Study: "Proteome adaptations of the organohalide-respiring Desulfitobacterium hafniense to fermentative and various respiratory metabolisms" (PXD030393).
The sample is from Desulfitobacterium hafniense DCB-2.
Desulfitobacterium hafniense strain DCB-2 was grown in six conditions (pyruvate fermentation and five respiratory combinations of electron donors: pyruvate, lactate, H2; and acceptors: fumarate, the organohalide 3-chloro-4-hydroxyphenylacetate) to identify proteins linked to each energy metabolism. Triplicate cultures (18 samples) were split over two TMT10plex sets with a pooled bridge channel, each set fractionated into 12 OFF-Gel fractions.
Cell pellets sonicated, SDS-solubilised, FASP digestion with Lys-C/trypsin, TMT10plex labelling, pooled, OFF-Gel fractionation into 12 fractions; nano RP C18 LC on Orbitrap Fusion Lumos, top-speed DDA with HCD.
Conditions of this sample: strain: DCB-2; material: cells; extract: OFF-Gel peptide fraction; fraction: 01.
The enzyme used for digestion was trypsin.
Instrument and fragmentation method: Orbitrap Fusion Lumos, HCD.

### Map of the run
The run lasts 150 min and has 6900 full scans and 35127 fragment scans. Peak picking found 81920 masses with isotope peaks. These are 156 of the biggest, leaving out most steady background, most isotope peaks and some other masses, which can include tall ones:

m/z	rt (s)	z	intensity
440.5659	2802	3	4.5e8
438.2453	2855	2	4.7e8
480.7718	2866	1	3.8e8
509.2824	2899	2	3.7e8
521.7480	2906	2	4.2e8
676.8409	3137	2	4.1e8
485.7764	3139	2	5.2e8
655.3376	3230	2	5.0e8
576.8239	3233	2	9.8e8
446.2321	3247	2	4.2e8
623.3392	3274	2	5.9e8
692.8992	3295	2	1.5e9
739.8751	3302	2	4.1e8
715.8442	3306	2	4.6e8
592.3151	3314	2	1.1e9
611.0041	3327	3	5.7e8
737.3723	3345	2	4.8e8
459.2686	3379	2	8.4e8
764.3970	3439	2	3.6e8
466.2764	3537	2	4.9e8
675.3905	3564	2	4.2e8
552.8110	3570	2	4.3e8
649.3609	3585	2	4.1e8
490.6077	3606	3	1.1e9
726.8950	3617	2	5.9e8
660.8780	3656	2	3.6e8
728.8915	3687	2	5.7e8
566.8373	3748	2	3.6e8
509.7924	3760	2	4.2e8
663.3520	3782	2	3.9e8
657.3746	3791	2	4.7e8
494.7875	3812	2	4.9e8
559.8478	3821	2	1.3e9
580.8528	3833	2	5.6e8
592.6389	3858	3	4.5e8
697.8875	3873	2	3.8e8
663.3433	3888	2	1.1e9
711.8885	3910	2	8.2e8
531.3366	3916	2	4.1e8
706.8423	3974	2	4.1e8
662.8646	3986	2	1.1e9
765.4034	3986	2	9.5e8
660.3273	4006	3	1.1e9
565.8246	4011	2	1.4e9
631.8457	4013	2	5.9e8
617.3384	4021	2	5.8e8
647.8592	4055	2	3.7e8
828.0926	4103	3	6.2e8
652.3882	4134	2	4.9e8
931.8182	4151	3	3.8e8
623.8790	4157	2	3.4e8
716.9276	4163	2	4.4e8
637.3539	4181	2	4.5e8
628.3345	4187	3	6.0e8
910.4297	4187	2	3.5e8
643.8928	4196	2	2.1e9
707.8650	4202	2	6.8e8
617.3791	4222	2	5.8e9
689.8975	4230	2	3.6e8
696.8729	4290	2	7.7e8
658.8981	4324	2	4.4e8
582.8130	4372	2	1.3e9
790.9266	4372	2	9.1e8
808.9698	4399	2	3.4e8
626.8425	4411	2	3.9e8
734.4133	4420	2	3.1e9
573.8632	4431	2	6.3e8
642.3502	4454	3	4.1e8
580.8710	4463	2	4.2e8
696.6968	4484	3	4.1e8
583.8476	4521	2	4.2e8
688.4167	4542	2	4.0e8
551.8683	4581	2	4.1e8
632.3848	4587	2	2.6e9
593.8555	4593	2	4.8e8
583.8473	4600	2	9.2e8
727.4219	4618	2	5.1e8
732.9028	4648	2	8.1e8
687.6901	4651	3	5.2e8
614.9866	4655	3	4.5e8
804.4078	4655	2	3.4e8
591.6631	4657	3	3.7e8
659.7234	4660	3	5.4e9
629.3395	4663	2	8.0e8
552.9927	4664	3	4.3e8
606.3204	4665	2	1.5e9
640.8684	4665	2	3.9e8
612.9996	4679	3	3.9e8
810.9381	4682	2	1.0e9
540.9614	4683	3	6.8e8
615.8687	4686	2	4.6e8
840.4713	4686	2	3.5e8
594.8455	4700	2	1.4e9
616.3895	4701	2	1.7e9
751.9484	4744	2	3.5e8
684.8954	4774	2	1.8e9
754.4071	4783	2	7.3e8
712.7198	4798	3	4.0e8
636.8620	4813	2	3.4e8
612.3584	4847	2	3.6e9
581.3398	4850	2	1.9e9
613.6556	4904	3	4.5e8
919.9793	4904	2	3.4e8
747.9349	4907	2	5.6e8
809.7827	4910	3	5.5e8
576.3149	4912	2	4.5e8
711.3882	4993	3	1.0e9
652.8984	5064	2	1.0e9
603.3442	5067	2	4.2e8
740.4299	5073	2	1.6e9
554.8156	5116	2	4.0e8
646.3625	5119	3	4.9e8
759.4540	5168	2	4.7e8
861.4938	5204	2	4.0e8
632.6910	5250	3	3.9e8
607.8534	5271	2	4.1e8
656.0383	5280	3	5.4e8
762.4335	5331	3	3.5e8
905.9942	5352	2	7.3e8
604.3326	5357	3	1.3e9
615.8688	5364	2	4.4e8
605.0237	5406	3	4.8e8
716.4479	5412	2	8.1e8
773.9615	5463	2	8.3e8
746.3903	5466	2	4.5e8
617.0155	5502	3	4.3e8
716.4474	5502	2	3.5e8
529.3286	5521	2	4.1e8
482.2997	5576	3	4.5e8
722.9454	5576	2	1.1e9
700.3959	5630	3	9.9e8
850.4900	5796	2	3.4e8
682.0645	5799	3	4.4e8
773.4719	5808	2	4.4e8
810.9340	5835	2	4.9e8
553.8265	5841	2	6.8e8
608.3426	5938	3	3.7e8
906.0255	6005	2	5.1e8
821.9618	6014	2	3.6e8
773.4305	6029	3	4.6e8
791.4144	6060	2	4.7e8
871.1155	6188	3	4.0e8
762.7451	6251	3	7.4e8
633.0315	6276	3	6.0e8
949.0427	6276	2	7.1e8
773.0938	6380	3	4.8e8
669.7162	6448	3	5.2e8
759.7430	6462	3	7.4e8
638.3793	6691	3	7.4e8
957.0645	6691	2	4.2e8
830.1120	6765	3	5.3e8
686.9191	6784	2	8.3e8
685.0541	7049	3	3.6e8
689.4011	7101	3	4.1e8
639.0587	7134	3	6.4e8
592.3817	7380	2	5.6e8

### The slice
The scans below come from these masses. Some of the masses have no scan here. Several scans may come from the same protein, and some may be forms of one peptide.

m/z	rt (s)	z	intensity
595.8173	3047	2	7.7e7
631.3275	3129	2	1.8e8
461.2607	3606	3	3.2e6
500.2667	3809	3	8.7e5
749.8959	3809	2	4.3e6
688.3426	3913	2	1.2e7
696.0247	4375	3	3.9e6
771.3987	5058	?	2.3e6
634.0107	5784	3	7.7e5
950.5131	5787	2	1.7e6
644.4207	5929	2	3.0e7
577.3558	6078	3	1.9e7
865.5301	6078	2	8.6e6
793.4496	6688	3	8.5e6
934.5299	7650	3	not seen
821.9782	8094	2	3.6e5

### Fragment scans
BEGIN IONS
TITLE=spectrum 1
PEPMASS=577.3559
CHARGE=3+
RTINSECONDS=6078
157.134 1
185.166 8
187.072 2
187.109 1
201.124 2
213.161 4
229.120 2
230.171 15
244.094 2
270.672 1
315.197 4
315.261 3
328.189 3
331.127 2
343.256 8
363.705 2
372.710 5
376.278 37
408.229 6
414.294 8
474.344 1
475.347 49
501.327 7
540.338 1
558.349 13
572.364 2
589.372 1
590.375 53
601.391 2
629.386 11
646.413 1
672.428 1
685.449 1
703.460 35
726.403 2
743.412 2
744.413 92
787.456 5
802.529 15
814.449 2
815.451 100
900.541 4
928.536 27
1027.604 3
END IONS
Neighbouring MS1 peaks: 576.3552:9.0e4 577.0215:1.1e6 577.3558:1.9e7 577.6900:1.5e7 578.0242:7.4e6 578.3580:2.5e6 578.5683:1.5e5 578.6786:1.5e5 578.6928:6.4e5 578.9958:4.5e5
Peak identities:
b7 815.45
b6 744.41
y3 590.38
y2 475.35
y1 376.28
y4 703.46
b8 928.54
y5 802.53
cleaved tag 230.17
b4 558.35
b5 629.39
internal IV-CO 185.17
b2 414.29
b1 343.26
b3 501.33
a7 787.46
a8 900.54
internal IV 213.16
b9 1027.60
a1 315.26
internal VLD 328.19
internal GAD 244.09
internal LD 229.12
internal AD 187.07
internal SGAD 331.13
y3-H2O 572.36
a5 601.39
internal LD-CO 201.12
b6-H2O 726.40
y4-H2O 685.45
b4-H2O 540.34
Shortlist:
1. (tmt)-IASGADAIVLDVK(tmt) (prob. 0.99)

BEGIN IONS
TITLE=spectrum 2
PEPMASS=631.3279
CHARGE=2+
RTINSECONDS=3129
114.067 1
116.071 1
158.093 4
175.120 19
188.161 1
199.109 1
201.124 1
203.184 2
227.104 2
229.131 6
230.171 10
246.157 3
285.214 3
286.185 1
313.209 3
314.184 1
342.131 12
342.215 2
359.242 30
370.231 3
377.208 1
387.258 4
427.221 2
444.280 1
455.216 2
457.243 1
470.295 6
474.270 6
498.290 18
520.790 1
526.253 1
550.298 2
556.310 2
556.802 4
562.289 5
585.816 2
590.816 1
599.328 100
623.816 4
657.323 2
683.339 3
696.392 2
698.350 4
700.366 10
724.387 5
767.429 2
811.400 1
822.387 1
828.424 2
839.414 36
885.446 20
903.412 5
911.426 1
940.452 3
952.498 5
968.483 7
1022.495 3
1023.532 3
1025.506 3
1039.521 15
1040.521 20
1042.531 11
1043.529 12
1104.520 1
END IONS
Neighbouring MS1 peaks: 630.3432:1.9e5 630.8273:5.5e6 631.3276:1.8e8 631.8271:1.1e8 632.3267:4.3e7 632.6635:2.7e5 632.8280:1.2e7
Peak identities:
precursor-CH4SO++ 599.33
b6-CH4SO 839.41
y3 359.24
y8 885.45
y1 175.12
b3-CH4SO 498.29
internal PED 342.13
cleaved tag 230.17
y6 700.37
y4 474.27
y2-NH3 229.13
b3 562.29
b6 903.41
b7-CH4SO 952.50
b5-CH4SO 724.39
y1-NH3 158.09
b2-CH4SO 370.23
y2 246.16
b8-CH4SO 1023.53
y6-NH3 683.34
internal PEDI 455.22
y7 828.42
y3-NH3 342.22
y4-NH3 457.24
b1 377.21
y7-NH3 811.40
internal PEDIA 526.25
Shortlist:
1. (tmt)-M(ox)GQPEDIAR (prob. 0.99)

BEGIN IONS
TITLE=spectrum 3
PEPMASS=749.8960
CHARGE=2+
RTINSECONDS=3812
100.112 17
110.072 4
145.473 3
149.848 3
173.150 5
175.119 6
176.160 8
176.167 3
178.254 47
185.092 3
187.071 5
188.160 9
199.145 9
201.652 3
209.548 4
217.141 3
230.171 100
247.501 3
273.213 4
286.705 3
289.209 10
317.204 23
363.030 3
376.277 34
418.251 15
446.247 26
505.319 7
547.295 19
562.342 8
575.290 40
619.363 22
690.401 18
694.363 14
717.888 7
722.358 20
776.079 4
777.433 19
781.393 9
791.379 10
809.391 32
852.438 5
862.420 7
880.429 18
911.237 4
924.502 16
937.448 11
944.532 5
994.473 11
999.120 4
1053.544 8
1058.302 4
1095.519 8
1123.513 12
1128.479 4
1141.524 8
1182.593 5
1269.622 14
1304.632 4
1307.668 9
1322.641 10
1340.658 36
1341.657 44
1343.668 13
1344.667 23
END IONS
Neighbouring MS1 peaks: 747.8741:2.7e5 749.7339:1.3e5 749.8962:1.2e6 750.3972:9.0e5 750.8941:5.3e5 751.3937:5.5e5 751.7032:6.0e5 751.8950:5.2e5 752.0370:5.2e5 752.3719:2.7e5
Peak identities:
cleaved tag 230.17
b3 575.29
y1 376.28
b5 809.39
b2 446.25
b1 317.20
y4 619.36
b4 722.36
y6 777.43
a3 547.30
b6 880.43
y5 690.40
y7 924.50
a2 418.25
a4 694.36
b9 1123.51
b7 937.45
b8 994.47
a1 289.21
b5-H2O 791.38
a5 781.39
a9 1095.52
y8 1053.54
y3 562.34
y2 505.32
b6-H2O 862.42
y9 1182.59
a6 852.44
internal GE 187.07
Shortlist:
1. (tmt)-SEEFSAGGEK(tmt) (prob. 0.99)

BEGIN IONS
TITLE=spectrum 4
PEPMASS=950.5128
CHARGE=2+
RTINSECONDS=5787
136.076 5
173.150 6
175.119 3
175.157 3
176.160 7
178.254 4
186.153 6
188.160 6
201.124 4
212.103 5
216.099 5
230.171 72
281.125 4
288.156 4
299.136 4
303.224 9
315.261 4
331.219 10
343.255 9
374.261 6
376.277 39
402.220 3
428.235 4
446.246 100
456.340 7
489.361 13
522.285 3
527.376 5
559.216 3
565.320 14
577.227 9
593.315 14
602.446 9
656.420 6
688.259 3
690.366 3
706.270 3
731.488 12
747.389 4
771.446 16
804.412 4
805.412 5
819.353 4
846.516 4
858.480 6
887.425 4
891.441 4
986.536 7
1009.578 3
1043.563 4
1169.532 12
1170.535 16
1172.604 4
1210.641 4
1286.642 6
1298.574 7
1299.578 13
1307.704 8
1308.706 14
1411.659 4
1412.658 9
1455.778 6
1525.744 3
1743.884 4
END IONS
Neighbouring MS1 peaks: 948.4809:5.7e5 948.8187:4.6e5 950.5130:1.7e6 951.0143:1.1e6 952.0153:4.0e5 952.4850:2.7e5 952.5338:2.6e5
Peak identities:
b2 446.25
cleaved tag 230.17
y1 376.28
b9 isotope 1170.54
a3 565.32
b3 593.32
y2 489.36
y4 731.49
b9 1169.53
b1 331.22
internal PGGSYD 577.23
y3 602.45
a1 303.22
y10 1307.70
b10 1298.57
immonium Y 136.08
internal PGG 212.10
y5 846.52
internal PGGS 299.14
b6 804.41
b7 891.44
b5 747.39
b11 1411.66
b2-H2O 428.24
y6 1009.58
b4 690.37
Shortlist:
1. (tmt)-TDFPGGSYDELIK(tmt) (prob. 0.99)

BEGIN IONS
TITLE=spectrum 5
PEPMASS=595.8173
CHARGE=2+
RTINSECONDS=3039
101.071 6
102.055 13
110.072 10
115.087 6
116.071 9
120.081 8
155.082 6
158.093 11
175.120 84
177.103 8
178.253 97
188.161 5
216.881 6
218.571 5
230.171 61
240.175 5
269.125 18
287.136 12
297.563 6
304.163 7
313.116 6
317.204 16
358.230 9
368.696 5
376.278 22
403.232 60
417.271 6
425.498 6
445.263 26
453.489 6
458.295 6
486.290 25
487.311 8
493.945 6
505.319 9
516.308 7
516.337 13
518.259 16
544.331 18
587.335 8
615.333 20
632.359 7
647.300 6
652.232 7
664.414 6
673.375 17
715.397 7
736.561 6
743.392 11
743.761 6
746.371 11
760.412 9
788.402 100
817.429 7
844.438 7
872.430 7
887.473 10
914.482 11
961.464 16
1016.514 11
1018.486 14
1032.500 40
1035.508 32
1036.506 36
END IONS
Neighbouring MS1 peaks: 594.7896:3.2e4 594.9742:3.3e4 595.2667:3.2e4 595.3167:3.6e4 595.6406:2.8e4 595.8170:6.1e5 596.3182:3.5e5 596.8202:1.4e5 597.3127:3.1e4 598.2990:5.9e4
Peak identities:
b5 788.40
y1 175.12
cleaved tag 230.17
y3 403.23
b2 445.26
b3 544.33
b4 673.38
b1 317.20
y4 518.26
immonium E 102.06
a3 516.34
y2-NH3 287.14
y6 746.37
b7 1016.51
y1-NH3 158.09
b6 887.47
a5 760.41
y2 304.16
y5 647.30
immonium Q 101.07
a2 417.27
Shortlist:
1. (tmt)-SQVEDVER (prob. 0.99)

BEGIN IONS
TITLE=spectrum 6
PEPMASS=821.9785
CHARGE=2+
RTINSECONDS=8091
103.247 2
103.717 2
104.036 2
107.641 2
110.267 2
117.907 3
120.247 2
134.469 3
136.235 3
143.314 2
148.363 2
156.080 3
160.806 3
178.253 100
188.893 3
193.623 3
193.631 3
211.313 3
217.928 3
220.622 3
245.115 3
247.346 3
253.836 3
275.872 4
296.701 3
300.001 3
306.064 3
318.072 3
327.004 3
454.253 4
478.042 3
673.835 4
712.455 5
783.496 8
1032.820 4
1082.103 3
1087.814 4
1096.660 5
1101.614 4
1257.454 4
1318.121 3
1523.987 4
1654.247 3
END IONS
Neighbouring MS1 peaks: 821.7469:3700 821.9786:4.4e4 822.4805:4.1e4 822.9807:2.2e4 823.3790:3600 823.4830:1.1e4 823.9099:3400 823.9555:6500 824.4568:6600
Peak identities: -
Shortlist: not identified

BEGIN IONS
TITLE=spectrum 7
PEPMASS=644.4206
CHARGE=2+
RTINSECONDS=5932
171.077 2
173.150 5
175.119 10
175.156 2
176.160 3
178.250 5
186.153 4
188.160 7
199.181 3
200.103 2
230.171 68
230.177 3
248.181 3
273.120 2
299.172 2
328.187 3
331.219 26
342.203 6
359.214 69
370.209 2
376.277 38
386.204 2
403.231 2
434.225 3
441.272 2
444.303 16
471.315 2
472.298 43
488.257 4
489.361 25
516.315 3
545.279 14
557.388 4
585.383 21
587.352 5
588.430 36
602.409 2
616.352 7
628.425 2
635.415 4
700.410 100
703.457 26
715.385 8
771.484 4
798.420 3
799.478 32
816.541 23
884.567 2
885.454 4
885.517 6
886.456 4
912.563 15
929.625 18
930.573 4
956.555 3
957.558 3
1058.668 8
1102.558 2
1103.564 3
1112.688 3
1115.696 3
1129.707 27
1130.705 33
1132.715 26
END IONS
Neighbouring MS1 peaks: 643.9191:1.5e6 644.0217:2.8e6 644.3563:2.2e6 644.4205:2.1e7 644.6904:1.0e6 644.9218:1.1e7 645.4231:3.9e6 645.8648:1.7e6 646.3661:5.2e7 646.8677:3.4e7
Peak identities:
b4 700.41
b1 359.21
cleaved tag 230.17
b2 472.30
y1 376.28
y3 588.43
b5 799.48
a1 331.22
y4 703.46
y2 489.36
y5 816.54
b3 585.38
y6 929.63
a2 444.30
b6 912.56
internal IID 342.20
a3 557.39
a5 771.48
precursor-H2O++ 635.42
internal IDV 328.19
a6 884.57
internal IIDV 441.27
Shortlist:
1. (tmt)-EIIDVLK(tmt) (prob. 0.99)

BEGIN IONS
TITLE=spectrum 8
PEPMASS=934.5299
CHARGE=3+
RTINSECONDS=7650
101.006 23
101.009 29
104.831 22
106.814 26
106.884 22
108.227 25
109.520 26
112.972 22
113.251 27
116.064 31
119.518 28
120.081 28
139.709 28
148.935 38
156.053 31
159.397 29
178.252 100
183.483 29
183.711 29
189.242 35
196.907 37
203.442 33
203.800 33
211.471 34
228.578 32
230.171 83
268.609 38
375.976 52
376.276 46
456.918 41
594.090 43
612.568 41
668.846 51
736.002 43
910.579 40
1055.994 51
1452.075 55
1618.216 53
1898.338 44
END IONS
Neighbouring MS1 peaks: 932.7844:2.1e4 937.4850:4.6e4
Peak identities: -
Shortlist: unidentified

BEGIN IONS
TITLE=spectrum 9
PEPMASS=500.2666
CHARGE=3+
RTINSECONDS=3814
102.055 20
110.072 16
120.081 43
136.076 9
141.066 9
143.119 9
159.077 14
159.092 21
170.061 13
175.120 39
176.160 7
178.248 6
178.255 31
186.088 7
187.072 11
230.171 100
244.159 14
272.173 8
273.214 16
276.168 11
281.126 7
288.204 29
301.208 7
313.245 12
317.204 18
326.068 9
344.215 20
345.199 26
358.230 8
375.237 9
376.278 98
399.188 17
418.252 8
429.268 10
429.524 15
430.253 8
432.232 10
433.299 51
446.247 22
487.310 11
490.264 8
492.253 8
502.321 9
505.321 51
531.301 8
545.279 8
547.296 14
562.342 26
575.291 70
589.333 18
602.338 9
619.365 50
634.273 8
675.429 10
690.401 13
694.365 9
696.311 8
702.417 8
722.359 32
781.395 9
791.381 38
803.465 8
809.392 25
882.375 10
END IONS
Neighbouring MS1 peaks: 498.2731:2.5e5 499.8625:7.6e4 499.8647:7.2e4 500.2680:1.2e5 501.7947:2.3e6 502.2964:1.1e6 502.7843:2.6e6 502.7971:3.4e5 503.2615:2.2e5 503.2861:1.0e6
Same neutral mass as scan 3, at another charge and at about the same time. Shared peaks include scan 3's b3, b4, b5, y1, y2, y3, y4 and y5.
Peak identities:
cleaved tag 230.17
y1 376.28
b3 575.29
y2 505.32
y4 619.37
immonium F 120.08
b5-H2O 791.38
b4 722.36
y3 562.34
b5 809.39
b2 446.25
immonium E 102.06
b1 317.20
y2-H2O++ 244.16
internal SA 159.08
a3 547.30
y5 690.40
y2-H2O 487.31
internal GE 187.07
a4 694.37
a5 781.40
y4-NH3 602.34
internal SA-H2O 141.07
a2 418.25
internal AGG 186.09
Shortlist:
1. (tmt)-SEEFSAGGEK(tmt) (prob. 0.99)

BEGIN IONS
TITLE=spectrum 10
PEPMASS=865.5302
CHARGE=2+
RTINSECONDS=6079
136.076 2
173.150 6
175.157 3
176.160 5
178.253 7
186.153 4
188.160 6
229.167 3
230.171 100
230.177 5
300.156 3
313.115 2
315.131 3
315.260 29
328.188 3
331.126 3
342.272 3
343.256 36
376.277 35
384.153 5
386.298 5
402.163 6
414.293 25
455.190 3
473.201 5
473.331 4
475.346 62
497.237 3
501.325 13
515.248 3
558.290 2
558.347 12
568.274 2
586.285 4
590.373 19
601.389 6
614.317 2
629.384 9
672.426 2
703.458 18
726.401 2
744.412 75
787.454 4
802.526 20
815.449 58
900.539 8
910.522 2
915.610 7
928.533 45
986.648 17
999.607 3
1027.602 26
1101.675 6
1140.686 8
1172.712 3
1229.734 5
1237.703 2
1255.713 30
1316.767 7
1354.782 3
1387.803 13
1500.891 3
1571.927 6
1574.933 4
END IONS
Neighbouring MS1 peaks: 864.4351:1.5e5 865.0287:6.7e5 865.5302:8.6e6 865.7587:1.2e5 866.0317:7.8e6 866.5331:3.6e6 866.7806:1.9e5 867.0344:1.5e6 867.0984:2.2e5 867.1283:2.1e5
Same neutral mass as scan 1, in a different charge state and at about the same time. Recurring here: that scan's b7, b8, b9, y1, y2, y3, y4 and y5.
Peak identities:
cleaved tag 230.17
b6 744.41
y2 475.35
b7 815.45
b8 928.53
b1 343.26
y1 376.28
b11 1255.71
a1 315.26
b9 1027.60
b2 414.29
y5 802.53
y3 590.37
y4 703.46
y7 986.65
b3 501.33
y12 1387.80
b4 558.35
b5 629.38
a8 900.54
b10 1140.69
y11 1316.77
y6 915.61
a5 601.39
y8 1101.68
y10 1229.73
a2 386.30
a3 473.33
a7 787.45
y9 1172.71
b12 1354.78
internal VLD 328.19
internal DAI 300.16
internal GADA 315.13
internal SGAD 331.13
a9 999.61
b11-H2O 1237.70
b8-H2O 910.52
b6-H2O 726.40
Shortlist:
1. (tmt)-IASGADAIVLDVK(tmt) (prob. 0.99)

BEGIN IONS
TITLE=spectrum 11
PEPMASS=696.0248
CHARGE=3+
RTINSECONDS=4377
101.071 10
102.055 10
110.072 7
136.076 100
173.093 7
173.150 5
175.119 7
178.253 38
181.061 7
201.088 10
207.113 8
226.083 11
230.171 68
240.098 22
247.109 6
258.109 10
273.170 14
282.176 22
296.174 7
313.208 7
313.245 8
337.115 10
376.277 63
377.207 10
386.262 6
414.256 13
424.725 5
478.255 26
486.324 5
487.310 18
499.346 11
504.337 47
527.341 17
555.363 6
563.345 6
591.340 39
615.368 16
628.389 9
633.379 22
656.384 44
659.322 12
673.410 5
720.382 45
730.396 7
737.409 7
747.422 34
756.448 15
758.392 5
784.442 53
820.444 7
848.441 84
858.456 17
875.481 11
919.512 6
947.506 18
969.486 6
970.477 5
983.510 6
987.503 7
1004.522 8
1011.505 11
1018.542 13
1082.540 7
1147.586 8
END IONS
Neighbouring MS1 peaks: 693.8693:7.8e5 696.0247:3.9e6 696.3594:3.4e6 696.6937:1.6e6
Peak identities:
immonium Y 136.08
b5 848.44
cleaved tag 230.17
y1 376.28
b5-CH4SO 784.44
y2 504.34
b4 720.38
b4-CH4SO 656.38
b3 591.34
y4 747.42
b2 478.26
y3 633.38
internal EQ-H2O 240.10
b6-CH4SO 947.51
y2-NH3 487.31
y5-NH3 858.46
b3-CH4SO 527.34
y3-H2O 615.37
b2-CH4SO 414.26
b7-CH4SO 1018.54
b6 1011.51
y5 875.48
immonium Q 101.07
internal AE 201.09
immonium E 102.06
internal EQ 258.11
b1 377.21
y6 1004.52
b8-CH4SO 1147.59
a5 820.44
internal AE-CO 173.09
y4-NH3 730.40
y6-NH3 987.50
b7 1082.54
a3 563.35
a6 983.51
y2-H2O 486.32
Shortlist:
1. (tmt)-M(ox)TIEQYAEQNEQK(tmt) (prob. 0.99)

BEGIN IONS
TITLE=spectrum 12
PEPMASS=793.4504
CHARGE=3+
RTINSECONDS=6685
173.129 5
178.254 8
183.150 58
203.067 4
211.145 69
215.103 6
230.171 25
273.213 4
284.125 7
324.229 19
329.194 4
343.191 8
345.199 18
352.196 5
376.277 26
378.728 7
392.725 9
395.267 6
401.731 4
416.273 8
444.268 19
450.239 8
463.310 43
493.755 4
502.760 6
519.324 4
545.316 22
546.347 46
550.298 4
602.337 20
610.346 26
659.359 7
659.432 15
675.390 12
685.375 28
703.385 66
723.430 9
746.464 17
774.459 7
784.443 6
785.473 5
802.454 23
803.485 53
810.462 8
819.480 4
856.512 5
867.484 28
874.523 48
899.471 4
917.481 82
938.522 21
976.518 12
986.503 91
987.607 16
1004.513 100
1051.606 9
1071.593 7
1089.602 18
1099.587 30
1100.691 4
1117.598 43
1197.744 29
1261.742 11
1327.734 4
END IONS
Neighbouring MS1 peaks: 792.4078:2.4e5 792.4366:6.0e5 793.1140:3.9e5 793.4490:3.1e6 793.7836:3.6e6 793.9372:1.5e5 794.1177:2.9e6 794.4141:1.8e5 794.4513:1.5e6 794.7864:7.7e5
Peak identities:
b8 1004.51
b8-H2O 986.50
b7 917.48
internal IP 211.15
b5 703.39
internal IP-CO 183.15
y6-CH4SO 803.49
y7-CH4SO 874.52
y3-CH4SO 546.35
b9 1117.60
y2 463.31
b9-H2O 1099.59
y10-CH4SO 1197.74
y6 867.48
b5-H2O 685.38
y3 610.35
y1 376.28
cleaved tag 230.17
b6 802.45
b3 545.32
y7 938.52
b4 602.34
b2 444.27
internal IPL 324.23
a9 1089.60
b1 345.20
y5-CH4SO 746.46
y8-CH4SO 987.61
y4-CH4SO 659.43
a5 675.39
a8 976.52
y10 1261.74
y4 723.43
y8 1051.61
a2 416.27
y5 810.46
a6 774.46
internal PLIA 395.27
internal VD 215.10
b6-H2O 784.44
y9-CH4SO 1100.69
b7-H2O 899.47
b11 1327.73
internal DS 203.07
Shortlist:
1. (tmt)-DVTGTVDSIPLIAGSIM(ox)SK(tmt) (prob. 0.99)

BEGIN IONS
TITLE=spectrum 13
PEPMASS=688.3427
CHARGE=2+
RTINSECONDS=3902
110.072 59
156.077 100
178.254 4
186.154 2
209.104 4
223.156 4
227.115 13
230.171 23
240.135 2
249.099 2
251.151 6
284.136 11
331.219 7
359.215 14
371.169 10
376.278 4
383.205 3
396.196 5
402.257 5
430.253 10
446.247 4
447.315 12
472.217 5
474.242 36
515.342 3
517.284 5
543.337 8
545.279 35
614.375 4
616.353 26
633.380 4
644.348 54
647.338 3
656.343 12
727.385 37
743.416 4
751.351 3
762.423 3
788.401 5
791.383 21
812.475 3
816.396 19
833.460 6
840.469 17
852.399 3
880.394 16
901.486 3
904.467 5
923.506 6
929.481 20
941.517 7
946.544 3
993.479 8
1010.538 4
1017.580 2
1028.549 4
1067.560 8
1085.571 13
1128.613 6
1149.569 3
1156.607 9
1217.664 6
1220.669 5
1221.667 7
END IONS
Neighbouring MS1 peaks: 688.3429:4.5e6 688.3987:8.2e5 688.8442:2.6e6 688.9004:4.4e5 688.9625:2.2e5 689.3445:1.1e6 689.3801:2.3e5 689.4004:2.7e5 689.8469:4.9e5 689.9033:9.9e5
Peak identities:
y1 156.08
immonium H 110.07
b4 644.35
b5-CH4SO 727.39
b2 474.24
b3 545.28
a4 616.35
cleaved tag 230.17
b5 791.38
b6-CH4SO 840.47
b1 359.22
y2 227.12
b9-CH4SO 1085.57
precursor-CH4SO++ 656.34
y3 284.14
y4 371.17
b10-CH4SO 1156.61
b7-CH4SO 941.52
a1 331.22
y5 472.22
b6 904.47
a3 517.28
y2-H2O 209.10
b8-CH4SO 1028.55
a2 446.25
b9 1149.57
Shortlist:
1. (tmt)-EDAVM(ox)LTSGAH (prob. 0.99)

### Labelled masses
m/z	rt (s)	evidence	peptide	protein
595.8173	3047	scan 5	(tmt)-SQVEDVER	3-oxoacyl-[acyl-carrier-protein] reductase (B8FRS3)
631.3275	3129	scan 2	(tmt)-M(ox)GQPEDIAR	3-oxoacyl-[acyl-carrier-protein] reductase (B8FRS3)
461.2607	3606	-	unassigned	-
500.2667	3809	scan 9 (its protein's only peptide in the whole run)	(tmt)-SEEFSAGGEK(tmt)	Ferric uptake regulator, Fur family (B8FYV1) (rests on one peptide)
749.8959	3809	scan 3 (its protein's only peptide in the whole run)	(tmt)-SEEFSAGGEK(tmt)	Ferric uptake regulator, Fur family (B8FYV1) (rests on one peptide)
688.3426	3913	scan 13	(tmt)-EDAVM(ox)LTSGAH	Beta-lactamase domain protein (B8FQT7)
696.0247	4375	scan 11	(tmt)-M(ox)TIEQYAEQNEQK(tmt)	Prokaryotic membrane lipoprotein lipid attachment site profile (B8FR11)
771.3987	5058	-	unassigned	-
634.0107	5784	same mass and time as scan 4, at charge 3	(tmt)-TDFPGGSYDELIK(tmt)	Beta-lactamase domain protein (B8FQT7)
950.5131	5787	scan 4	(tmt)-TDFPGGSYDELIK(tmt)	Beta-lactamase domain protein (B8FQT7)
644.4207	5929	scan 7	(tmt)-EIIDVLK(tmt)	Pyrimidine-nucleoside phosphorylase (B8FPN3)
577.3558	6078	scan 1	(tmt)-IASGADAIVLDVK(tmt)	Pyrimidine-nucleoside phosphorylase (B8FPN3)
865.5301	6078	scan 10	(tmt)-IASGADAIVLDVK(tmt)	Pyrimidine-nucleoside phosphorylase (B8FPN3)
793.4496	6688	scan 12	(tmt)-DVTGTVDSIPLIAGSIM(ox)SK(tmt)	Pyrimidine-nucleoside phosphorylase (B8FPN3)
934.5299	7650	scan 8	unassigned	-
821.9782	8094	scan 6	unassigned	-

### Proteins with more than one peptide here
- Scans 1, 7, 10 and 12: 3 peptides of Pyrimidine-nucleoside phosphorylase (Dhaf_3447, B8FPN3). These scans cover residues 169-187, 189-201 and 255-261 of its 430 residues.
- Scans 2 and 5: 2 peptides of 3-oxoacyl-[acyl-carrier-protein] reductase (Dhaf_3817, B8FRS3). These scans cover residues 65-72 and 213-221 of its 247 residues.
- Scans 4 and 13: 2 peptides of Beta-lactamase domain protein (Dhaf_3607, B8FQT7). These scans cover residues 80-90 and 157-169 of its 205 residues.